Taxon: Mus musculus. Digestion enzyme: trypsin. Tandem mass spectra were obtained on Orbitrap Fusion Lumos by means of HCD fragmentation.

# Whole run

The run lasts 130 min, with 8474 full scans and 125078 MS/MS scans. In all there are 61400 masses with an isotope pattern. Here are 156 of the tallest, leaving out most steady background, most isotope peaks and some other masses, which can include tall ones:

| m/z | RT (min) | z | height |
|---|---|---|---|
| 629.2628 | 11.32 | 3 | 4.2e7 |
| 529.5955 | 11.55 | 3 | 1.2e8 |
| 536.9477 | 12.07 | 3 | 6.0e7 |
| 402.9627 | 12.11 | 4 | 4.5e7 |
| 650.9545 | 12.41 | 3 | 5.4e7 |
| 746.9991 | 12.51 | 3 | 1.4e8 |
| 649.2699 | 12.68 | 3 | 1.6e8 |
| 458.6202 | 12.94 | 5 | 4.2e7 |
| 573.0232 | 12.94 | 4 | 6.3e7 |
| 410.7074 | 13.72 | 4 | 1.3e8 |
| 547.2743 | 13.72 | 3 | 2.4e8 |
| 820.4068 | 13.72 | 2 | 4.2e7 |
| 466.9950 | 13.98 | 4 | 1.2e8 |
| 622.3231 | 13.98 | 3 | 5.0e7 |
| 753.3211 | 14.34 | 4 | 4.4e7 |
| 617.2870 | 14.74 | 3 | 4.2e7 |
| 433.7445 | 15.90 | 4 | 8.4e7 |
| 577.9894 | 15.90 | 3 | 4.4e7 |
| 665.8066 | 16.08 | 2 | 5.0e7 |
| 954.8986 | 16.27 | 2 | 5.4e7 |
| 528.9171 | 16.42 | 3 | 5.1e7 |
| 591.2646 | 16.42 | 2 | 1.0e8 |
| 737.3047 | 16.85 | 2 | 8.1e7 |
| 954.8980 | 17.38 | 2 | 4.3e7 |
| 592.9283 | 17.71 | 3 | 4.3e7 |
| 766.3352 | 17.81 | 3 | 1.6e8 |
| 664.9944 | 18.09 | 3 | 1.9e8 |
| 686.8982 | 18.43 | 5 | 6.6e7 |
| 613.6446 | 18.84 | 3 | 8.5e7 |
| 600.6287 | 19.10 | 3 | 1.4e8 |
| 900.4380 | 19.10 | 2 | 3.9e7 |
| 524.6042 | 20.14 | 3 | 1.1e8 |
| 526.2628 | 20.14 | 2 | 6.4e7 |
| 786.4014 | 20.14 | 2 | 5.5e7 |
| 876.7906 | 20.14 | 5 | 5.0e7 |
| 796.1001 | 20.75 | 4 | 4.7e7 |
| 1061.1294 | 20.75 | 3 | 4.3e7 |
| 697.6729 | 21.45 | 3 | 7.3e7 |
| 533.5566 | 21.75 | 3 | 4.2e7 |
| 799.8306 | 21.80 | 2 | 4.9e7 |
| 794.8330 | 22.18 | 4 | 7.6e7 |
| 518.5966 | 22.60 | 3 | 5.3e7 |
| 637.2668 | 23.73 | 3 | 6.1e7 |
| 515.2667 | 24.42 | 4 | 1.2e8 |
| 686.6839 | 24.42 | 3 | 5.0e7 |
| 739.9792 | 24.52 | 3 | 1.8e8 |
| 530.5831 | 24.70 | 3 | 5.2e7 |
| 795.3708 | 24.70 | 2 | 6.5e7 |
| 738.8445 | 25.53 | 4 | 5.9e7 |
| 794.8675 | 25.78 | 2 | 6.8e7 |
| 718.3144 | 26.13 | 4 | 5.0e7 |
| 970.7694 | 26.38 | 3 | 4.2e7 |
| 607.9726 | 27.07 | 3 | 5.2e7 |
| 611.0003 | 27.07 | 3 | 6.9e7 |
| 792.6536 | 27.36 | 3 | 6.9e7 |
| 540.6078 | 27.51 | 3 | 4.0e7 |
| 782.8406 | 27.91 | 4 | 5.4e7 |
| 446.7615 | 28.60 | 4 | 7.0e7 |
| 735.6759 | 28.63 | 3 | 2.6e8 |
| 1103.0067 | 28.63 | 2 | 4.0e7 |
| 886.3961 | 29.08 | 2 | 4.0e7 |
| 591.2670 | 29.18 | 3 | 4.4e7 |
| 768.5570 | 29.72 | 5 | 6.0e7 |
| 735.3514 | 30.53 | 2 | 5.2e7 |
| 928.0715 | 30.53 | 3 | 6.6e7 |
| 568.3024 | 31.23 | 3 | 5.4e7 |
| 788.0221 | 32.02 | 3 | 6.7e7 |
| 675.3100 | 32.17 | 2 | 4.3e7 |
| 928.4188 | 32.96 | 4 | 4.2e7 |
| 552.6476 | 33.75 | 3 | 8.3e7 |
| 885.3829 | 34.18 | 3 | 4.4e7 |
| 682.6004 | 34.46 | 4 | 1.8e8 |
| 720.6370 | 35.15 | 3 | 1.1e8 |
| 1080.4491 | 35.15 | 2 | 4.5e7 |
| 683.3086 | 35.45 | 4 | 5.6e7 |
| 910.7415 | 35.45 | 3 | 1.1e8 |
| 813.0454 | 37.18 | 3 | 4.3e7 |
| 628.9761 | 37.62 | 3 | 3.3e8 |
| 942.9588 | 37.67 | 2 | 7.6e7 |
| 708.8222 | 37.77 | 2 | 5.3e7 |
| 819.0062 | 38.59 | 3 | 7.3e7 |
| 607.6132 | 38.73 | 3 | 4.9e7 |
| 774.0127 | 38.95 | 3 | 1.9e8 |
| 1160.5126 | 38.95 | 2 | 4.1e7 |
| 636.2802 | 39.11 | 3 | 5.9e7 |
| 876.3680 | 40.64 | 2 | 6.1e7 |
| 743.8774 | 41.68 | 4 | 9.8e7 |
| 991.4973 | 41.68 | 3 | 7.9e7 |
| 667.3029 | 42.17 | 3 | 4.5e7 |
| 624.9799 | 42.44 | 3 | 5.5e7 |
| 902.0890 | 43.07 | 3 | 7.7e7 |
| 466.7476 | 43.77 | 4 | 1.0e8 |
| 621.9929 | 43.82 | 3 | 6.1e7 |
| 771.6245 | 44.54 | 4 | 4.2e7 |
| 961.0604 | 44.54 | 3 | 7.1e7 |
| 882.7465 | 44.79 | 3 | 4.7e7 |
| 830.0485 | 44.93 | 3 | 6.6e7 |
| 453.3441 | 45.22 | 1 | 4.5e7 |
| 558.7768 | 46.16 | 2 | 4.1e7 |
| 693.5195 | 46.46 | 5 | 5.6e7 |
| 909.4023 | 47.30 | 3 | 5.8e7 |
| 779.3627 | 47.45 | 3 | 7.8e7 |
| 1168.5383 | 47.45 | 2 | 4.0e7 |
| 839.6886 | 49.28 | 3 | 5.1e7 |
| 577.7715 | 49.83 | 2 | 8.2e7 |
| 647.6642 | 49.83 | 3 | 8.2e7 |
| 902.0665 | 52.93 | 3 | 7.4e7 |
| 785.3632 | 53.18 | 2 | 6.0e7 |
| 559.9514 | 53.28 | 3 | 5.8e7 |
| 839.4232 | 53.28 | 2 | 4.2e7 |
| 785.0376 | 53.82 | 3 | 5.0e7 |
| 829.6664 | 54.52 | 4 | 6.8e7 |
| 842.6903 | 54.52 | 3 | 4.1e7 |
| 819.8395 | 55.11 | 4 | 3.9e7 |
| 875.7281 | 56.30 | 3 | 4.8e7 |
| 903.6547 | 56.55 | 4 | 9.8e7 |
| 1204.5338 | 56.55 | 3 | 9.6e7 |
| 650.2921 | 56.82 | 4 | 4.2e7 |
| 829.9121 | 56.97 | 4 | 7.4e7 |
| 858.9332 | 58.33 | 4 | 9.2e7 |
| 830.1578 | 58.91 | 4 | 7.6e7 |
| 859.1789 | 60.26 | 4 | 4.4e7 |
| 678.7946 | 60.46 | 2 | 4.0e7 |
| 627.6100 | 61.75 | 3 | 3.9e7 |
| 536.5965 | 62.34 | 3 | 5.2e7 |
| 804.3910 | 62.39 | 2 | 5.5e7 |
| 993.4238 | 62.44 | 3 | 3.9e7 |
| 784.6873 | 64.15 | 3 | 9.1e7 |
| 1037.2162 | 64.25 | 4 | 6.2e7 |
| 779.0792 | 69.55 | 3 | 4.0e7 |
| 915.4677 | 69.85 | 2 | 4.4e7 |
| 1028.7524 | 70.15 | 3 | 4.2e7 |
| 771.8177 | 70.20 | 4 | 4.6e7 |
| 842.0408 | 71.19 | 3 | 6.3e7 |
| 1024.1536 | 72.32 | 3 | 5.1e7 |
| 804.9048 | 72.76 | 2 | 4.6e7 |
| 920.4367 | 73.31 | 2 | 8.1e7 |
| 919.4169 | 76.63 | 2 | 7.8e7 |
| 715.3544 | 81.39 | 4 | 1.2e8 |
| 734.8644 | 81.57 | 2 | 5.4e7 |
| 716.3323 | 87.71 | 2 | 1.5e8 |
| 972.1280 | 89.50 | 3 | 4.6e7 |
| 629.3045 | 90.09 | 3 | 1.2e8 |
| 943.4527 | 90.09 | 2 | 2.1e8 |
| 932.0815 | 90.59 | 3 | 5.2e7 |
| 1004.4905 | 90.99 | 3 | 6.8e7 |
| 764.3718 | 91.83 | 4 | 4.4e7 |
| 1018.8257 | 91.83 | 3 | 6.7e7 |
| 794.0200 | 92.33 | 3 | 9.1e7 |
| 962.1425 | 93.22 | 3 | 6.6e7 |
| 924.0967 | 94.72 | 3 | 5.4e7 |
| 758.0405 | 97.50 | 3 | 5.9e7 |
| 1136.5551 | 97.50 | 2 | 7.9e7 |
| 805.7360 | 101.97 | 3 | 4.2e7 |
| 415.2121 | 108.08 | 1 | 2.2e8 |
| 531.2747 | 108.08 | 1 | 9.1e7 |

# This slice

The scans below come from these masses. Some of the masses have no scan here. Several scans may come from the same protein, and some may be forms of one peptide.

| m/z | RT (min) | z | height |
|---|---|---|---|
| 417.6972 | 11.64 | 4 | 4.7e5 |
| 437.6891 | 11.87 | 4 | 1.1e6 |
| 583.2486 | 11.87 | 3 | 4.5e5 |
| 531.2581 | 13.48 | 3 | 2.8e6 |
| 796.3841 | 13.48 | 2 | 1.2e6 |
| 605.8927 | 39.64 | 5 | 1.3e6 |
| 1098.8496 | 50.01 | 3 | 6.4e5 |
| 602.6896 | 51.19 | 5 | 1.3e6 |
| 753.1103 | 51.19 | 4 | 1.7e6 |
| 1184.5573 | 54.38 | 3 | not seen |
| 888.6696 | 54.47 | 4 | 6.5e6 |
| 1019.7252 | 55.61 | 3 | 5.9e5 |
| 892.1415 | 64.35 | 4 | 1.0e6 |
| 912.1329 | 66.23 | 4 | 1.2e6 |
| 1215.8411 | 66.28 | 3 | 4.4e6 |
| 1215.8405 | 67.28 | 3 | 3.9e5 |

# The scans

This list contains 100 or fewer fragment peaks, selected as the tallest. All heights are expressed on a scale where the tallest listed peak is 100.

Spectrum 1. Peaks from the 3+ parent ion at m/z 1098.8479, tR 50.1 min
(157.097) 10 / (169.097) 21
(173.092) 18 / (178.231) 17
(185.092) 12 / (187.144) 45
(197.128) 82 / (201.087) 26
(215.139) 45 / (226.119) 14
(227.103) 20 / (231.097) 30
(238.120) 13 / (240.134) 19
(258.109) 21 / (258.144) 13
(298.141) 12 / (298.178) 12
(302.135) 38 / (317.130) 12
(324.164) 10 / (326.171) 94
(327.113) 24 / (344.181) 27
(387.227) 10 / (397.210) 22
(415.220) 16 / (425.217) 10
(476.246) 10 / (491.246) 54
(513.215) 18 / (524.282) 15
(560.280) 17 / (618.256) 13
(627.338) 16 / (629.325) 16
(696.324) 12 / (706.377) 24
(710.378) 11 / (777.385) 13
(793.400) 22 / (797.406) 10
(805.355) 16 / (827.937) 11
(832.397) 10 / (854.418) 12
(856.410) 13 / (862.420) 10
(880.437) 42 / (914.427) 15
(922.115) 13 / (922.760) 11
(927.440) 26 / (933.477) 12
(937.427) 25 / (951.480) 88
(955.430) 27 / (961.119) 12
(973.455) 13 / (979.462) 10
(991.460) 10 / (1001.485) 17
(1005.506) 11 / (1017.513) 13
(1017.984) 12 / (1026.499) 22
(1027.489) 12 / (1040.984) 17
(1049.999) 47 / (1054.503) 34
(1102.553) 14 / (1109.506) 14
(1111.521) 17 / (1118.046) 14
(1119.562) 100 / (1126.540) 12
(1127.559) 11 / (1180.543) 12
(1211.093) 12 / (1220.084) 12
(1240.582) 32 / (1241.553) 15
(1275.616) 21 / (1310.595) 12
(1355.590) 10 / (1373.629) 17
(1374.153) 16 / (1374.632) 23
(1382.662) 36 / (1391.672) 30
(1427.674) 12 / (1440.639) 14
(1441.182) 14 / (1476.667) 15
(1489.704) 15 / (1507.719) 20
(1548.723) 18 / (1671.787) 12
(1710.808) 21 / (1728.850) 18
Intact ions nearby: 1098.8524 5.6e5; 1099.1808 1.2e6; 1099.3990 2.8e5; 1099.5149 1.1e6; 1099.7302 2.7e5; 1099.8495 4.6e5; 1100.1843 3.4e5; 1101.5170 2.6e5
Matches:
1. LTEAPSC[+57.0215]SVSISHVGPIADSS[+79.9663]PAASSSKSQEK, 75%
2. LTEAPSC[+57.0215]SVSISHVGPIADS[+79.9663]SPAASSSKSQEK, 10%
From: PHD finger protein 24 (Phf24, Q80TL4)
Ions assigned for the leading candidate:
157.097	internal VG
169.097	internal AP
173.092	internal EA-CO
185.092	internal PS
187.144	a2
197.128	b2-H2O
201.087	internal EA
215.139	b2
231.097	internal TE
240.134	internal PAA
258.109	internal QE
258.144	y2-H2O
298.141	internal EAP
302.135	internal TEA
324.164	internal SHV
326.171	b3-H2O
344.181	b3
397.210	y7++
415.220	b4
425.217	internal SISH
476.246	y9++
491.246	y4
560.280	y11++
618.256	internal PSC[+57.0215]SVS
706.377	y6
793.400	y7
862.420	y8-H2O
880.437	y8
927.440	b9-H2O
933.477	y9-H2O
951.480	y9
1026.499	y21-H3PO4++
1102.553	y11-NH3
1119.562	y11
1126.540	y23-H3PO4++
1127.559	b11-H2O
1275.616	y13-H3PO4
1355.590	y13-H2O
1391.672	y28-H3PO4++
1440.639	y28++
1507.719	b15-H2O
1671.787	y17-H3PO4
1728.850	y18-H3PO4

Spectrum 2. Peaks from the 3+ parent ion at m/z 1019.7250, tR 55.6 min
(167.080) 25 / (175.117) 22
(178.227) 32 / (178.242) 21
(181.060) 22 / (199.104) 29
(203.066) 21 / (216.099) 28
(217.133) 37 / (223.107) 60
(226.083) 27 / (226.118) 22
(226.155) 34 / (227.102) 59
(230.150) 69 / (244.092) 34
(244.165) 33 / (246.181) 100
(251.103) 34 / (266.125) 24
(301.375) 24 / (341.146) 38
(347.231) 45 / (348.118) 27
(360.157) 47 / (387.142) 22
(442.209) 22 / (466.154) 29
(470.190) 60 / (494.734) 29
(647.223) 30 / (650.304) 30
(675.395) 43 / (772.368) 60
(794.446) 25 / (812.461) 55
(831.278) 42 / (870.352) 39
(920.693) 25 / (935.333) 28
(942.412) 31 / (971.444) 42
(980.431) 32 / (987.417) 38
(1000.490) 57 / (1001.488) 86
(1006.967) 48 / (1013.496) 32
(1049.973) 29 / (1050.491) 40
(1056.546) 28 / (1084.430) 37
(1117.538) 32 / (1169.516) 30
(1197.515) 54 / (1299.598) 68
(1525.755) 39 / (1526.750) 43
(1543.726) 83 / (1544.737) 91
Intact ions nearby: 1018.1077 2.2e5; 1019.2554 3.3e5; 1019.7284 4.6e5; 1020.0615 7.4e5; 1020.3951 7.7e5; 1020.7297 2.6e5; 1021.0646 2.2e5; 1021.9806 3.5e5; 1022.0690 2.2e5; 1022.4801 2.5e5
Matches:
1. YSDTT[+79.9663]DS[+79.9663]DPENEPFDEDQHSQITKV, 30%
2. YSDT[+79.9663]TDS[+79.9663]DPENEPFDEDQHSQITKV, 25%
3. YS[+79.9663]DTTDS[+79.9663]DPENEPFDEDQHSQITKV, 10%
4. YSDT[+79.9663]T[+79.9663]DSDPENEPFDEDQHSQITKV, 10%
5. something unlisted, 25%
From: Phosphatidylinositol 3,4,5-trisphosphate 3-phosphatase and dual-specificity protein phosphatase PTEN (Pten, Q3UUN5), if the peptide is right
Ions assigned for the leading candidate:
223.107	a2
246.181	y2
251.103	b2
341.146	internal PEN
347.231	y3
348.118	b3-H2O
360.157	internal PFD
650.304	y11++
675.395	y6
772.368	y13++
794.446	y7-H2O
812.461	y7
1006.967	y17++
1299.598	y11
1525.755	y13-H2O
1526.750	y13-H2O 13C
1543.726	y13
1544.737	y13 13C

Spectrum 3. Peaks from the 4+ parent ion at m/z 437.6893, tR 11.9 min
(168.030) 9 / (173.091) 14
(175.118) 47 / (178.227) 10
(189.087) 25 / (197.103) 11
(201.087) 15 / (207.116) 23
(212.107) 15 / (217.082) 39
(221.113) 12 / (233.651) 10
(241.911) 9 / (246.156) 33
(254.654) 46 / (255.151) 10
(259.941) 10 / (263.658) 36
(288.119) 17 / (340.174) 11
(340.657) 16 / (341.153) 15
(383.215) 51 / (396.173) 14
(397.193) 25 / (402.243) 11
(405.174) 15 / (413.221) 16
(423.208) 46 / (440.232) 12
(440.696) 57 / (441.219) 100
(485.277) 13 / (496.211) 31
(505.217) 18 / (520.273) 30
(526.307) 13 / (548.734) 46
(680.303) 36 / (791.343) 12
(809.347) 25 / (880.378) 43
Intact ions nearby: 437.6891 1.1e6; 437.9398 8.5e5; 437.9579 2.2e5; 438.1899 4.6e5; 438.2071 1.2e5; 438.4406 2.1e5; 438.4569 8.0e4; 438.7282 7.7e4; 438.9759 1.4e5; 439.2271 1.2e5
Matches:
1. GRGS[+79.9663]TISEAEC[+57.0215]HHAR, 85%
2. GRGST[+79.9663]ISEAEC[+57.0215]HHAR, 15%
From: PHD finger protein 24 (Phf24, Q80TL4)
Ions assigned for the leading candidate:
173.091	internal EA-CO
175.118	y1
189.087	internal SE-CO
197.103	b2-NH3
201.087	internal EA
217.082	internal SE
221.113	b5-H3PO4++
246.156	y2
288.119	internal SEA
340.174	b4-H3PO4
340.657	y5++
383.215	y3
396.173	y6-H2O++
405.174	y6++
440.696	y7++
441.219	b5-H3PO4
496.211	y8-H2O++
505.217	y8++
520.273	y4
548.734	y9++
680.303	y5
791.343	y6-H2O
809.347	y6
880.378	y7

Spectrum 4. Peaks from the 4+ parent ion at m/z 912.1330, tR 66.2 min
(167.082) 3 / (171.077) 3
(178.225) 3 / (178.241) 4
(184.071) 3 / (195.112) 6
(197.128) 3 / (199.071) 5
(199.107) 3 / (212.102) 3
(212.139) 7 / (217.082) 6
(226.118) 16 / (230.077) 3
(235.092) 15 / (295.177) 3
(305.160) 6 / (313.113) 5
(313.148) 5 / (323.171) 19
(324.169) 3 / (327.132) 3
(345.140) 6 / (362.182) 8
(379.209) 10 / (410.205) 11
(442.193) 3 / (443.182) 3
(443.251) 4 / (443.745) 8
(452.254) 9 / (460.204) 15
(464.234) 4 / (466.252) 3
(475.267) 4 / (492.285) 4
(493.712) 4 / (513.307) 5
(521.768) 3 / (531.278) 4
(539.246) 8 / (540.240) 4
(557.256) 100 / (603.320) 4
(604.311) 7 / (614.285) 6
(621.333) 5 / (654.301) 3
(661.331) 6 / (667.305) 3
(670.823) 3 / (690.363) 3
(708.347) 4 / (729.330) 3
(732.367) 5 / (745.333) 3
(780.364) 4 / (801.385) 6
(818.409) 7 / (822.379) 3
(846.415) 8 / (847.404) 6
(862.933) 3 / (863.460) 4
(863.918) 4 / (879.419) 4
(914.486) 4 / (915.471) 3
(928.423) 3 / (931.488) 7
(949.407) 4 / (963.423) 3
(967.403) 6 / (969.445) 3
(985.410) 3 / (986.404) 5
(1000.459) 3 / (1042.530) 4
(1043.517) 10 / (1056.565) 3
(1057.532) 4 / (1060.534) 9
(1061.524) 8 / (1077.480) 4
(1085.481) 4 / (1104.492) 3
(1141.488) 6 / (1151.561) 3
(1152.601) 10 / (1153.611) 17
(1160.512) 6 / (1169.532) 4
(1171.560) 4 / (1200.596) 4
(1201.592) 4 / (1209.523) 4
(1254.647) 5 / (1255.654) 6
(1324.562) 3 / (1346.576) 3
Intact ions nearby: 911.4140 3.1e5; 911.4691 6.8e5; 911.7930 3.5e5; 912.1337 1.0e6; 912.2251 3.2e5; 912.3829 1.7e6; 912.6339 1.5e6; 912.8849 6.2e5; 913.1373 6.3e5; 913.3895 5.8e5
Matches:
1. QLHIEGAS[+79.9663]LELSDDDTESKTS[+79.9663]DVNDTQPPQSE, 20%
2. QLHIEGAS[+79.9663]LELS[+79.9663]DDDTESKTSDVNDTQPPQSE, 20%
3. QLHIEGAS[+79.9663]LELSDDDTES[+79.9663]KTSDVNDTQPPQSE, 20%
4. QLHIEGAS[+79.9663]LELSDDDTESKT[+79.9663]SDVNDTQPPQSE, 10%
5. something unlisted, 30%
From: Myosin-10 (Myh10, Q61879), if the peptide is right
Ions assigned for the leading candidate:
195.112	internal PP
217.082	y2-H2O
226.118	internal QP
230.077	internal ND
235.092	y2
313.148	internal PQS
323.171	internal QPP
345.140	y3-H2O
362.182	b3-NH3
379.209	b3
410.205	internal PPQS
442.193	y4-H2O
443.182	y4-NH3
443.251	internal LELS
460.204	y4
466.252	b9-H3PO4++
475.267	b4-NH3
492.285	b4
539.246	y5-H2O
557.256	y5
603.320	b5-H2O
604.311	b5-NH3
621.333	b5
661.331	b6-NH3
667.305	y6-H2O
670.823	b12-H2O++
732.367	b7-NH3
818.409	b8-H3PO4
931.488	b9-H3PO4
967.403	b17++
1060.534	b10-H3PO4
1141.488	b10-NH3

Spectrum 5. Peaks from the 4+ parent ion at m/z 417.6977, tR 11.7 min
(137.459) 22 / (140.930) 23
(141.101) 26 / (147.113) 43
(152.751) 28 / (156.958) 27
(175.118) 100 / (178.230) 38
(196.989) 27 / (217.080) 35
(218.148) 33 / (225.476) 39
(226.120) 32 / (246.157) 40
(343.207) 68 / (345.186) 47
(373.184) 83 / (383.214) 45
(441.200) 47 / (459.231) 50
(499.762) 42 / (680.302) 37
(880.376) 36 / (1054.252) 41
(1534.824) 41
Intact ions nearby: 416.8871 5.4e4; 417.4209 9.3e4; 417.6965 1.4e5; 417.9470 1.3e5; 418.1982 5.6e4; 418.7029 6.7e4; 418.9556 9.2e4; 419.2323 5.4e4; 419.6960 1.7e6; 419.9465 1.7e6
Against scan 3, this peptide measures about 79.97 Da lighter. Shared peaks include that scan's y1, y2, y3, y5 and y7.
Matches:
1. GRGSTISEAEC[+57.0215]HHAR, 90%
From: PHD finger protein 24 (Phf24, Q80TL4)
Ions assigned:
175.118	y1
246.157	y2
383.214	y3
459.231	b5
680.302	y5
880.376	y7

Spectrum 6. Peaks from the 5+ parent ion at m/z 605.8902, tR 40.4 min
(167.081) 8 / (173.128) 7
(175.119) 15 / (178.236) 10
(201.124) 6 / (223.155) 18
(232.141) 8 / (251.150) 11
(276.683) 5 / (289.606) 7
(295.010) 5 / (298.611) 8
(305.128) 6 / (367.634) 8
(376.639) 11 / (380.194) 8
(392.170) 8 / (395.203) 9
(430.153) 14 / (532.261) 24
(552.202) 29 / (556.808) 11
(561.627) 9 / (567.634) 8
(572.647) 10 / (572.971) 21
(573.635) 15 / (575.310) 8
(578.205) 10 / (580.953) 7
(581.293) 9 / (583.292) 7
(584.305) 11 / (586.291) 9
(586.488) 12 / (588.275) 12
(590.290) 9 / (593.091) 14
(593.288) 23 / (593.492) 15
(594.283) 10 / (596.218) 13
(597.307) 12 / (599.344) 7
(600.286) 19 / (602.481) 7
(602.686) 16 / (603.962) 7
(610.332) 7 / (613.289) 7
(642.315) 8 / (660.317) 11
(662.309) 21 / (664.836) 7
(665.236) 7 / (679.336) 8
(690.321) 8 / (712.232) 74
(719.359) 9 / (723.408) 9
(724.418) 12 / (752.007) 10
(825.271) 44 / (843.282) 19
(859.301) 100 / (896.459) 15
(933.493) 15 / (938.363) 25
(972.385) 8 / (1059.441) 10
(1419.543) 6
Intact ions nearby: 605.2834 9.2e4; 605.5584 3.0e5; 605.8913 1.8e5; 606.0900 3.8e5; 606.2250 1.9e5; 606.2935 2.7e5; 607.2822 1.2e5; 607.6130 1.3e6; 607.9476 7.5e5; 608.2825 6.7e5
Matches:
1. HIEPELAGRDS[+79.9663]PVRAEM[+15.9949]PGNLQHYGR, 90%
From: Vacuolar fusion protein CCZ1 homolog (Ccz1, Q8C1Y8)
Ions assigned:
175.119	y1
223.155	a2
232.141	y2
251.150	b2
380.194	b3
395.203	y3
532.261	y4
580.953	y15+++
581.293	y15+++ 13C
586.291	p-H3PO4^5
586.488	p-H3PO4^5 13C
588.275	b5-H2O
593.091	p-CH4SO^5
593.288	p-CH4SO^5 13C
593.492	p-CH4SO^5 13C2
594.283	b11-H3PO4++
602.481	p-NH3^5
602.686	p-NH3^5 13C
613.289	b16+++
660.317	y5
662.309	b17+++
719.359	b6

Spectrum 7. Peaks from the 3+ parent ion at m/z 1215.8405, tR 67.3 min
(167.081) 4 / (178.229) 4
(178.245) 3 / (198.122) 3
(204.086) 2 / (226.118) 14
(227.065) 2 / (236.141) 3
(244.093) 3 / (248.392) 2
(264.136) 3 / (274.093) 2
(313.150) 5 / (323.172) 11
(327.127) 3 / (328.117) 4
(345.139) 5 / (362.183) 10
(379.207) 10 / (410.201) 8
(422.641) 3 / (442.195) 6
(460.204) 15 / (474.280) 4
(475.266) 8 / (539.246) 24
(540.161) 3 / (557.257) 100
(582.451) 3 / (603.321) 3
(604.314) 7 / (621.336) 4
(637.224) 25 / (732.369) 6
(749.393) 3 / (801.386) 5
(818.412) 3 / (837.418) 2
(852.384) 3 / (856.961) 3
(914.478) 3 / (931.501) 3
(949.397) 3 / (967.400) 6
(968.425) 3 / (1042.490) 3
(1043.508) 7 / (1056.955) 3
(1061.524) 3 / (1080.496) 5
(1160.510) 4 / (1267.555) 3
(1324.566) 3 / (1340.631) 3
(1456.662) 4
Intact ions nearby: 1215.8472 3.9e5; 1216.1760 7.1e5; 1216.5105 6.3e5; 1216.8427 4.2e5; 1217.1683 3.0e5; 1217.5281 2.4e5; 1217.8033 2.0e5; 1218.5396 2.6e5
Matches:
1. QLHIEGAS[+79.9663]LELS[+79.9663]DDDTESKTSDVNDTQPPQSE, 15%
2. QLHIEGAS[+79.9663]LELSDDDTESKTS[+79.9663]DVNDTQPPQSE, 10%
3. QLHIEGAS[+79.9663]LELSDDDTES[+79.9663]KTSDVNDTQPPQSE, 5%
4. QLHIEGASLELS[+79.9663]DDDTESKTS[+79.9663]DVNDTQPPQSE, 5%
5. something unlisted, 65%
From: Myosin-10 (Myh10, Q61879), if the peptide is right
Ions assigned for the leading candidate:
198.122	internal QP-CO
226.118	internal QP
313.150	internal PQS
323.172	internal QPP
345.139	y3-H2O
362.183	b3-NH3
379.207	b3
410.201	internal PPQS
442.195	y4-H2O
460.204	y4
474.280	b4-H2O
475.266	b4-NH3
539.246	y5-H2O
557.257	y5
603.321	b5-H2O
604.314	b5-NH3
621.336	b5
732.369	b7-NH3
749.393	b7
818.412	b8-H3PO4
931.501	b9-H3PO4
1340.631	b12-H3PO4

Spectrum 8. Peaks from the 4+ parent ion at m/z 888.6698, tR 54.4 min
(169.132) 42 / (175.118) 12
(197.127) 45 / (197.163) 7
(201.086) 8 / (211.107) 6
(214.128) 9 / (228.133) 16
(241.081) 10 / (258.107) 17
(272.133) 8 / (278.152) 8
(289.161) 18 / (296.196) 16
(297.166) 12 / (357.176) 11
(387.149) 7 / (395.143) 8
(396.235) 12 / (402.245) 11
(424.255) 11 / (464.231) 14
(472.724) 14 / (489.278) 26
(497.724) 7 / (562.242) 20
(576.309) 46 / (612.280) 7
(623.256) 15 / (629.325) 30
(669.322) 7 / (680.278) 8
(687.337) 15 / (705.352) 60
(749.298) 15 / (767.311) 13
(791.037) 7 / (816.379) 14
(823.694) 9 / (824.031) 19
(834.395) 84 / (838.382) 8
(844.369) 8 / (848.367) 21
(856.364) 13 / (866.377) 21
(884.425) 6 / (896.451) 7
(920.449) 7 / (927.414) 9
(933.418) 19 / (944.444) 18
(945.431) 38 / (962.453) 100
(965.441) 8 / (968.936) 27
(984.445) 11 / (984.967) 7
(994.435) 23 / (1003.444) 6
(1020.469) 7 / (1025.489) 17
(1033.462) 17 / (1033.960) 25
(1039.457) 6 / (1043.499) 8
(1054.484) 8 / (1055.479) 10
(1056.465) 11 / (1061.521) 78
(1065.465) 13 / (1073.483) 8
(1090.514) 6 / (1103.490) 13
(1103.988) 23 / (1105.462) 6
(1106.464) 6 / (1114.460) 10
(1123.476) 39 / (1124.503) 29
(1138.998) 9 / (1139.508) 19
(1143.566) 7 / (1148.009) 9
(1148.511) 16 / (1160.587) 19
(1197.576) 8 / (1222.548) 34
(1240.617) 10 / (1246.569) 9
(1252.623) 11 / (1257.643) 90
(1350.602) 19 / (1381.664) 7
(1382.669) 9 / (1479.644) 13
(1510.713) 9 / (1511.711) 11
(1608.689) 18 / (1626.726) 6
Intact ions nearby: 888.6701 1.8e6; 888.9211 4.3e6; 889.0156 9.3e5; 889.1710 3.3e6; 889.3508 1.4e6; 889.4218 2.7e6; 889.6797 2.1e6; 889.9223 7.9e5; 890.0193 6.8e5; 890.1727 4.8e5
Matches:
1. RGT[+79.9663]VEGSVQEVQEEKEAEASAPVVQEESSINR, 99%
From: PHD finger protein 24 (Phf24, Q80TL4)
Ions assigned:
169.132	internal PV-CO
175.118	y1
197.127	internal PV
201.086	internal EA
214.128	b2
228.133	internal VQ
258.107	internal QE
272.133	y2-NH3
289.161	y2
296.196	internal PVV
297.166	b3-H3PO4
357.176	internal VQE
387.149	internal QEE
395.143	b3
396.235	b4-H3PO4
402.245	y3
424.255	internal PVVQ
472.724	y8-H2O++
489.278	y4
497.724	b9++
562.242	b10++
576.309	y5
623.256	b5
629.325	y11++
680.278	b6
687.337	y6-H2O
705.352	y6
749.298	b7-H2O
767.311	b7
816.379	y7-H2O
834.395	y7
838.382	a8
848.367	b8-H2O
866.377	b8
896.451	b9-H3PO4
933.418	b16++
944.444	y8-H2O
945.431	y8-NH3
962.453	y8
968.936	b17++
994.435	b9
1033.462	b18++
1033.960	b18++ 13C
1061.521	y9
1103.490	b20-H2O++
1103.988	b20-NH3++
1105.462	b10-H2O
1106.464	b10-H2O 13C
1123.476	b10
1138.998	b21-H2O++
1139.508	b21-H2O++ 13C
1143.566	y10-NH3
1148.009	b21++
1148.511	b21++ 13C
1160.587	y10
1222.548	b11
1240.617	y11-NH3
1252.623	b12-H3PO4
1257.643	y11
1350.602	b12
1381.664	b13-H3PO4
1382.669	b13-H3PO4 13C
1479.644	b13
1510.713	b14-H3PO4
1511.711	b14-H3PO4 13C
1608.689	b14

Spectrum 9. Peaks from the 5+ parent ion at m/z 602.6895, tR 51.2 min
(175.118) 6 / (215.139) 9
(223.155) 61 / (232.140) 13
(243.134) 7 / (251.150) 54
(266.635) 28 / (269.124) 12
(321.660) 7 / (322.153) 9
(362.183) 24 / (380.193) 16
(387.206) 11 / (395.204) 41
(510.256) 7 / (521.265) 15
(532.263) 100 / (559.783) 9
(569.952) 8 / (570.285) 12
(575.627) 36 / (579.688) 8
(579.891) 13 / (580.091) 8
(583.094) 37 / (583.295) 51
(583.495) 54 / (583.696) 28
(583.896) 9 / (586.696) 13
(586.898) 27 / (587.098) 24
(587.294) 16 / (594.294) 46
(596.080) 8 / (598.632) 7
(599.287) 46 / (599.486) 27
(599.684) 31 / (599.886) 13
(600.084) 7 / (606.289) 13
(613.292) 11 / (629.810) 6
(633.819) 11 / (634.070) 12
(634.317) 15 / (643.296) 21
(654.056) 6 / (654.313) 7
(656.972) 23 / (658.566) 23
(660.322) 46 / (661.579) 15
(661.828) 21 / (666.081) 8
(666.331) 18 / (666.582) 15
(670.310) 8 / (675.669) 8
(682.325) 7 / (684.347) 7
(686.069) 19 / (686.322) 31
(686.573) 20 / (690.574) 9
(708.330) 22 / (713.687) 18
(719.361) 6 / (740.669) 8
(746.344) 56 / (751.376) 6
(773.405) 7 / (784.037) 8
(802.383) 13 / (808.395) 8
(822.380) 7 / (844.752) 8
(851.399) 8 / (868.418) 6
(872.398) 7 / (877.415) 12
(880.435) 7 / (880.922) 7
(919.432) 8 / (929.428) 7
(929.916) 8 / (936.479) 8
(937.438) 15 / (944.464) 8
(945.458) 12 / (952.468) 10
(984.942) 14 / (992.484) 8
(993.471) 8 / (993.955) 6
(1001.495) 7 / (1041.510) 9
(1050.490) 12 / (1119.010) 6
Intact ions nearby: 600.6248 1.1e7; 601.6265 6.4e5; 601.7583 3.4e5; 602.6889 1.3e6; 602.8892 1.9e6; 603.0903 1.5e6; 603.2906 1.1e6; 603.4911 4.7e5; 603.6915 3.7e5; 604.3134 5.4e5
Against scan 6, this peptide measures about 16.00 Da lighter. Recurring here: that scan's b2, b3, b16+++, y1, y2, y3, y4 and y5. Shifted by that mass, divided by the ion's charge: that scan's b17+++ to 656.972, y15+++ to 575.627.
Matches:
1. HIEPELAGRDS[+79.9663]PVRAEMPGNLQHYGR, 99%
From: Vacuolar fusion protein CCZ1 homolog (Ccz1, Q8C1Y8)
Ions assigned:
175.118	y1
215.139	internal IE-CO
223.155	a2
232.140	y2
243.134	internal IE
251.150	b2
266.635	y4++
269.124	internal PGN
322.153	y5-NH3++
362.183	b3-H2O
380.193	b3
387.206	y6++
395.204	y3
510.256	y13+++
521.265	y9++
532.263	y4
559.783	b10++
575.627	y15+++
583.094	p-H3PO4^5
583.295	p-H3PO4^5 13C
583.495	p-H3PO4^5 13C2
583.696	p-H3PO4^5 13C3
594.294	b11-H3PO4++
599.287	p-NH3^5
599.486	p-NH3^5 13C
599.684	p-NH3^5 13C2
599.886	p-NH3^5 13C3
606.289	b5
613.292	b16+++
643.296	y5-NH3
656.972	b17+++
660.322	y5
684.347	internal PVRAEM
708.330	b19+++
740.669	y19+++
746.344	b20+++
773.405	y6
784.037	b21+++
877.415	y23+++
919.432	b16++
937.438	y16-H2O++
944.464	y8
1119.010	b20++

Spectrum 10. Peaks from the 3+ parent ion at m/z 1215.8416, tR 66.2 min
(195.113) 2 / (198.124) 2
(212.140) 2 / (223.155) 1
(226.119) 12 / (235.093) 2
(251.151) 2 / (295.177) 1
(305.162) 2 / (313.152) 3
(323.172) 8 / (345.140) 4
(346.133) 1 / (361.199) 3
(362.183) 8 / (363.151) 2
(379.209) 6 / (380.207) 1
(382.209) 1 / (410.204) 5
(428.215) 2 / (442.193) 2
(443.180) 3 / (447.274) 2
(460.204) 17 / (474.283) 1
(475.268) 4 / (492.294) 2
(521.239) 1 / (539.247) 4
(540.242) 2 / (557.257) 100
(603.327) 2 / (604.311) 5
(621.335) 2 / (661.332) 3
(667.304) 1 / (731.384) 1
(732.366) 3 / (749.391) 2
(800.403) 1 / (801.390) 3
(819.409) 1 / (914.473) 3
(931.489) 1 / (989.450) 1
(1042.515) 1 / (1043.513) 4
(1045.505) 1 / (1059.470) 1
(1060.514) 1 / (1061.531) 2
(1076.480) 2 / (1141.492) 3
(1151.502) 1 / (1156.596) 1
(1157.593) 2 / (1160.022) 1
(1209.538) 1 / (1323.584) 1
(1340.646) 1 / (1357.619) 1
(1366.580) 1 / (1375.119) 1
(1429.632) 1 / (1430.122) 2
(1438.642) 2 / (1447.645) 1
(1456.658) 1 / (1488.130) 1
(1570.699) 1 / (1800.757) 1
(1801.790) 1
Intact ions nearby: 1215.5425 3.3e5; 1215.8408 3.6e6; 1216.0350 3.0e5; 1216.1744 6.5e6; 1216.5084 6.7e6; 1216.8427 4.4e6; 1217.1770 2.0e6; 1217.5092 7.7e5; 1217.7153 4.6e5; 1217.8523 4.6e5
Matches:
1. QLHIEGAS[+79.9663]LELS[+79.9663]DDDTESKTSDVNDTQPPQSE, 25%
2. QLHIEGAS[+79.9663]LELSDDDTESKTS[+79.9663]DVNDTQPPQSE, 15%
3. QLHIEGAS[+79.9663]LELSDDDTES[+79.9663]KTSDVNDTQPPQSE, 15%
4. QLHIEGAS[+79.9663]LELSDDDTESKT[+79.9663]SDVNDTQPPQSE, 10%
5. something unlisted, 35%
From: Myosin-10 (Myh10, Q61879), if the peptide is right
Ions assigned for the leading candidate:
195.113	internal PP
198.124	internal QP-CO
223.155	internal LH-CO
226.119	internal QP
235.093	y2
251.151	internal LH
313.152	internal PQS
323.172	internal QPP
345.140	y3-H2O
361.199	b3-H2O
362.183	b3-NH3
363.151	y3
379.209	b3
410.204	internal PPQS
442.193	y4-H2O
443.180	y4-NH3
460.204	y4
474.283	b4-H2O
475.268	b4-NH3
492.294	b4
539.247	y5-H2O
557.257	y5
603.327	b5-H2O
604.311	b5-NH3
621.335	b5
661.332	b6-NH3
667.304	y6-H2O
731.384	b7-H2O
732.366	b7-NH3
749.391	b7
1141.492	b10-NH3

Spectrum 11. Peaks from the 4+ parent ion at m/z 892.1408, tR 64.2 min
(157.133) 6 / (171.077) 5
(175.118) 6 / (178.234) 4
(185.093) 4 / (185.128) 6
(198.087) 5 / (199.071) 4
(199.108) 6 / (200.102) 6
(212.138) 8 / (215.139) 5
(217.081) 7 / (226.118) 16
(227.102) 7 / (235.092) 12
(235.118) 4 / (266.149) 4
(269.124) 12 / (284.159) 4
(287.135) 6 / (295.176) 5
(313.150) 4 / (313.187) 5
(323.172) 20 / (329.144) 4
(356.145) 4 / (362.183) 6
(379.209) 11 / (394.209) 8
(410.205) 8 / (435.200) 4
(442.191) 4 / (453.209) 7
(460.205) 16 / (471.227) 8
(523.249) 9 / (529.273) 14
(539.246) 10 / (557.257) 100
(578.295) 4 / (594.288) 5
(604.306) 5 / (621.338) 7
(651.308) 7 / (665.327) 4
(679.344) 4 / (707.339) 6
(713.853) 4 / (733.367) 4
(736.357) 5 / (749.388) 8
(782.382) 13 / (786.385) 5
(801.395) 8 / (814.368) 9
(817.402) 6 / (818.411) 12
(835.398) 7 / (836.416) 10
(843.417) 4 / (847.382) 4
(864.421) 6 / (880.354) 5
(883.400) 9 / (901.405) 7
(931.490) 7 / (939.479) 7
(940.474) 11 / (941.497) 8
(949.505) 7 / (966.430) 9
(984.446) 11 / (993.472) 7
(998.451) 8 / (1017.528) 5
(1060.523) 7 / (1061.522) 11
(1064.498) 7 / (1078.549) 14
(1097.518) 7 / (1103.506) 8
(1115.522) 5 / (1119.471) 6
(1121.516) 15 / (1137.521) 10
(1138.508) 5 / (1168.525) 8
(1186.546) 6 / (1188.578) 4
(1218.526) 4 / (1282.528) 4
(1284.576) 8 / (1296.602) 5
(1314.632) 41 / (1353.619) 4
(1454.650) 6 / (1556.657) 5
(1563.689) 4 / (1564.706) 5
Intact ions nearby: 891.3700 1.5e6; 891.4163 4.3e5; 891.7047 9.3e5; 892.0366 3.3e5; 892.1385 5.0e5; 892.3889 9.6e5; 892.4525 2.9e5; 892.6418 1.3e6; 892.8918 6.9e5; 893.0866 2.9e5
Matches:
1. QLHIEGASLELS[+79.9663]DDDTESKTSDVNDTQPPQSE, 20%
2. QLHIEGASLELSDDDTESKTS[+79.9663]DVNDTQPPQSE, 20%
3. QLHIEGASLELSDDDTES[+79.9663]KTSDVNDTQPPQSE, 20%
4. QLHIEGASLELSDDDT[+79.9663]ESKTSDVNDTQPPQSE, 10%
5. something unlisted, 30%
From: Myosin-10 (Myh10, Q61879), if the peptide is right
Ions assigned for the leading candidate:
217.081	y2-H2O
235.092	y2
313.150	internal PQS
323.172	internal QPP
329.144	internal DVN
362.183	b3-NH3
379.209	b3
410.205	b8-NH3++
442.191	y4-H2O
460.205	y4
539.246	y5-H2O
557.257	y5
604.306	b5-NH3
621.338	b5
749.388	b7
818.411	b8-H2O
836.416	b8
901.405	y8
931.490	b9-H2O
949.505	b9
1060.523	b10-H2O
1061.522	b10-NH3
1078.549	b10

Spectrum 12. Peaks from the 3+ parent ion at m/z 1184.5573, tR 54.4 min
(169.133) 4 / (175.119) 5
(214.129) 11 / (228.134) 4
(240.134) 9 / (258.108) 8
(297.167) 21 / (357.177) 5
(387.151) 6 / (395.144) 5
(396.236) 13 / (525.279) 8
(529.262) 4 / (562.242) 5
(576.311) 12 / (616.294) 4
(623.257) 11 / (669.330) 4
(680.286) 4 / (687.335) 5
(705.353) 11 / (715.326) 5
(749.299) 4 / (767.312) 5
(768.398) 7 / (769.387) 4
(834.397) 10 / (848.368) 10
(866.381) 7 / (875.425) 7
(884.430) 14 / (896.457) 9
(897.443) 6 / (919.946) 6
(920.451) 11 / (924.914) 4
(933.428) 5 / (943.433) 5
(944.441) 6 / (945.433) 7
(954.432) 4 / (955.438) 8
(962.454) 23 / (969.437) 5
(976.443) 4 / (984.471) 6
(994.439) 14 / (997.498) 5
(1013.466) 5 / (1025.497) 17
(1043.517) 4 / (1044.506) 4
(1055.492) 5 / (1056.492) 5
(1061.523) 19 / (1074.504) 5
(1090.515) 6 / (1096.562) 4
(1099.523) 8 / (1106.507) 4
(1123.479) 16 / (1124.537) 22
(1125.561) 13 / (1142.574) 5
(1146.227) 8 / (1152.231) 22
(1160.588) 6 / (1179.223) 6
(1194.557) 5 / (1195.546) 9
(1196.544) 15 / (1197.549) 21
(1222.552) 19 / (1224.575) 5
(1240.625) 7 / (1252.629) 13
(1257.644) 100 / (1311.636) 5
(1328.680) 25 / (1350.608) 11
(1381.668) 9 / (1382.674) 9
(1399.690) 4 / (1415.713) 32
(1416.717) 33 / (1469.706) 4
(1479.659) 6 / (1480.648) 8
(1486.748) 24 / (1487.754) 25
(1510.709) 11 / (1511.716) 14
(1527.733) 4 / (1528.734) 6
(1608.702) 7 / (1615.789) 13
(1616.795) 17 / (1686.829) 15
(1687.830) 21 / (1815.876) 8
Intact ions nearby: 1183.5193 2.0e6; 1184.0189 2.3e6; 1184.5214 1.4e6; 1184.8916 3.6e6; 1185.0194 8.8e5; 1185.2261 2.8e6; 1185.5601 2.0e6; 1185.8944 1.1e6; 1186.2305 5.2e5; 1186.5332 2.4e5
The same neutral mass as scan 8, at another charge and at about the same time. Shared peaks include that scan's y1, y5, y6, y7, y8, y9, y10 and y11.
Matches:
1. RGT[+79.9663]VEGSVQEVQEEKEAEASAPVVQEESSINR, 99%
From: PHD finger protein 24 (Phf24, Q80TL4)
Ions assigned:
175.119	y1
214.129	b2
228.134	internal VQ
258.108	internal QE
297.167	b3-H3PO4
357.177	internal VQE
387.151	internal QEE
395.144	b3
396.236	b4-H3PO4
525.279	b5-H3PO4
562.242	b10++
576.311	y5
623.257	b5
669.330	b7-H3PO4
680.286	b6
687.335	y6-H2O
705.353	y6
749.299	b7-H2O
767.312	b7
768.398	b8-H3PO4
834.397	y7
848.368	b8-H2O
866.381	b8
884.430	b16-H3PO4++
896.457	b9-H3PO4
919.946	b17-H3PO4++
920.451	b17-H3PO4++ 13C
924.914	b16-NH3++
933.428	b16++
944.441	y8-H2O
945.433	y8-NH3
962.454	y8
984.471	b18-H3PO4++
994.439	b9
1025.497	b10-H3PO4
1043.517	y9-H2O
1044.506	y9-NH3
1061.523	y9
1123.479	b10
1142.574	y10-H2O
1160.588	y10
1194.557	a11
1196.544	b22++
1222.552	b11
1240.625	y11-NH3
1252.629	b12-H3PO4
1257.644	y11
1328.680	y12
1350.608	b12
1381.668	b13-H3PO4
1382.674	b13-H3PO4 13C
1415.713	y13
1416.717	y13 13C
1469.706	y14-NH3
1479.659	b13
1486.748	y14
1487.754	y14 13C
1510.709	b14-H3PO4
1511.716	b14-H3PO4 13C
1608.702	b14
1615.789	y15
1616.795	y15 13C
1686.829	y16
1687.830	y16 13C
1815.876	y17

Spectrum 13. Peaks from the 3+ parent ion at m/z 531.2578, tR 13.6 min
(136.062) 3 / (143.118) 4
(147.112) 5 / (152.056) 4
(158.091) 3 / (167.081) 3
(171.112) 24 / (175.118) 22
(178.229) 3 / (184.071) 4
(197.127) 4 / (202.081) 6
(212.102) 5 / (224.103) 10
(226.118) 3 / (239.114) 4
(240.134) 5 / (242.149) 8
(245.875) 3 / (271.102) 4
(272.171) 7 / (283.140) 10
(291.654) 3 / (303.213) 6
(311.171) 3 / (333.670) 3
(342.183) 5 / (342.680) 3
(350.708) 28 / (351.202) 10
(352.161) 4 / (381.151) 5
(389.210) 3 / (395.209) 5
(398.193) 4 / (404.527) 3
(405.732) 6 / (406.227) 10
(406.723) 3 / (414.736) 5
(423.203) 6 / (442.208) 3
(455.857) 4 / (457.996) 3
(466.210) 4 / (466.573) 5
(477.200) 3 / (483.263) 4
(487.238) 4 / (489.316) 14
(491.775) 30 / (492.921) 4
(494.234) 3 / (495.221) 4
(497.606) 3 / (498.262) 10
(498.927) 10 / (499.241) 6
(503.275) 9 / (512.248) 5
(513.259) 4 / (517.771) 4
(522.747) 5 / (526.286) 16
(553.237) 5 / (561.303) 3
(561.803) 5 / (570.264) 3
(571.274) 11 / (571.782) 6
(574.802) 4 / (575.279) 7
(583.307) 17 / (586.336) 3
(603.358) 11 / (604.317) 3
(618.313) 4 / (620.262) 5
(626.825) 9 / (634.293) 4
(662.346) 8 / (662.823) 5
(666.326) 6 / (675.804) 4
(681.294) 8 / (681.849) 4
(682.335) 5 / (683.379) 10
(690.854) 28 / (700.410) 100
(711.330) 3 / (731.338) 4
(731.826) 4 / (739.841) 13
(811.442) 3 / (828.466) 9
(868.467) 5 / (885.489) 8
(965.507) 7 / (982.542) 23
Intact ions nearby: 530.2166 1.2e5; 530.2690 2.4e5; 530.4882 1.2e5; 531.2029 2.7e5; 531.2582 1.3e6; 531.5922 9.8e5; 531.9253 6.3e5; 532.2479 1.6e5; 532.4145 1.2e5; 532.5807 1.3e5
Matches:
1. LGASNS[+79.9663]PGQPNSVKR, 99%
From: RNA-binding protein 25 (Rbm25, B2RY56)
Ions assigned:
143.118	a2
158.091	y1-NH3
171.112	b2
175.118	y1
184.071	internal SN-H2O
202.081	internal SN
212.102	internal PN
226.118	internal QP
242.149	b3
283.140	internal PGQ
303.213	y2
311.171	b4-H2O
350.708	y6++
405.732	y7-H2O++
406.227	y7-NH3++
414.736	y7++
483.263	y9-NH3++
489.316	y4
491.775	y9++
494.234	internal PGQPN
512.248	b6-H3PO4
526.286	y10-H3PO4++
575.279	y10++
583.307	y11-H3PO4++
586.336	y5-NH3
603.358	y5
626.825	y12-H3PO4++
662.346	y13-H3PO4++
666.326	b8-H3PO4
683.379	y6-NH3
690.854	y14-H3PO4++
700.410	y6
711.330	y13++
739.841	y14++
811.442	y7-NH3
828.466	y7
868.467	y8-NH3
885.489	y8
965.507	y9-NH3
982.542	y9

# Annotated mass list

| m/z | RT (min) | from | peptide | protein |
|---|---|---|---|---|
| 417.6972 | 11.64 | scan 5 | GRGSTISEAEC[+57.0215]HHAR | Phf24 |
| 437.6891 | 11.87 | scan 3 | GRGS[+79.9663]TISEAEC[+57.0215]HHAR (site uncertain) | Phf24 |
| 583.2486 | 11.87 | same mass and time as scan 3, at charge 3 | GRGS[+79.9663]TISEAEC[+57.0215]HHAR (site uncertain) | Phf24 |
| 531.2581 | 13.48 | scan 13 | LGASNS[+79.9663]PGQPNSVKR | Rbm25 |
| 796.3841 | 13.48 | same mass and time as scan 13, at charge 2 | LGASNS[+79.9663]PGQPNSVKR | Rbm25 |
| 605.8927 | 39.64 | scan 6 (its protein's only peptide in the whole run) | HIEPELAGRDS[+79.9663]PVRAEM[+15.9949]PGNLQHYGR | Ccz1 (rests on one peptide) |
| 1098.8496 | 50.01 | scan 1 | LTEAPSC[+57.0215]SVSISHVGPIADSS[+79.9663]PAASSSKSQEK (site uncertain) | Phf24 |
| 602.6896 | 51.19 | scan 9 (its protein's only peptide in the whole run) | HIEPELAGRDS[+79.9663]PVRAEMPGNLQHYGR | Ccz1 (rests on one peptide) |
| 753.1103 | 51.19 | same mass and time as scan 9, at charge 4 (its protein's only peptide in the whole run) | HIEPELAGRDS[+79.9663]PVRAEMPGNLQHYGR | Ccz1 (rests on one peptide) |
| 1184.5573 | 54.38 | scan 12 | RGT[+79.9663]VEGSVQEVQEEKEAEASAPVVQEESSINR | Phf24 |
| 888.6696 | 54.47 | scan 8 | RGT[+79.9663]VEGSVQEVQEEKEAEASAPVVQEESSINR | Phf24 |
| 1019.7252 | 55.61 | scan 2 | YSDTT[+79.9663]DS[+79.9663]DPENEPFDEDQHSQITKV (only a guess) | Pten, if the peptide is right |
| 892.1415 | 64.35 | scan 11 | QLHIEGASLELS[+79.9663]DDDTESKTSDVNDTQPPQSE (only a guess) | Myh10, if the peptide is right |
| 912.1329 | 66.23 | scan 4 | QLHIEGAS[+79.9663]LELSDDDTESKTS[+79.9663]DVNDTQPPQSE (only a guess) | Myh10, if the peptide is right |
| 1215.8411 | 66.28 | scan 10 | QLHIEGAS[+79.9663]LELS[+79.9663]DDDTESKTSDVNDTQPPQSE (only a guess) | Myh10, if the peptide is right |
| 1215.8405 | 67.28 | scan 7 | QLHIEGAS[+79.9663]LELS[+79.9663]DDDTESKTSDVNDTQPPQSE (only a guess) | Myh10, if the peptide is right |

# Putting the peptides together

- Scans 1, 3, 5, 8 and 12: 3 peptides of PHD finger protein 24 (Phf24, Q80TL4). These scans cover residues 45-76, 306-320 and 328-359 of its 400 residues.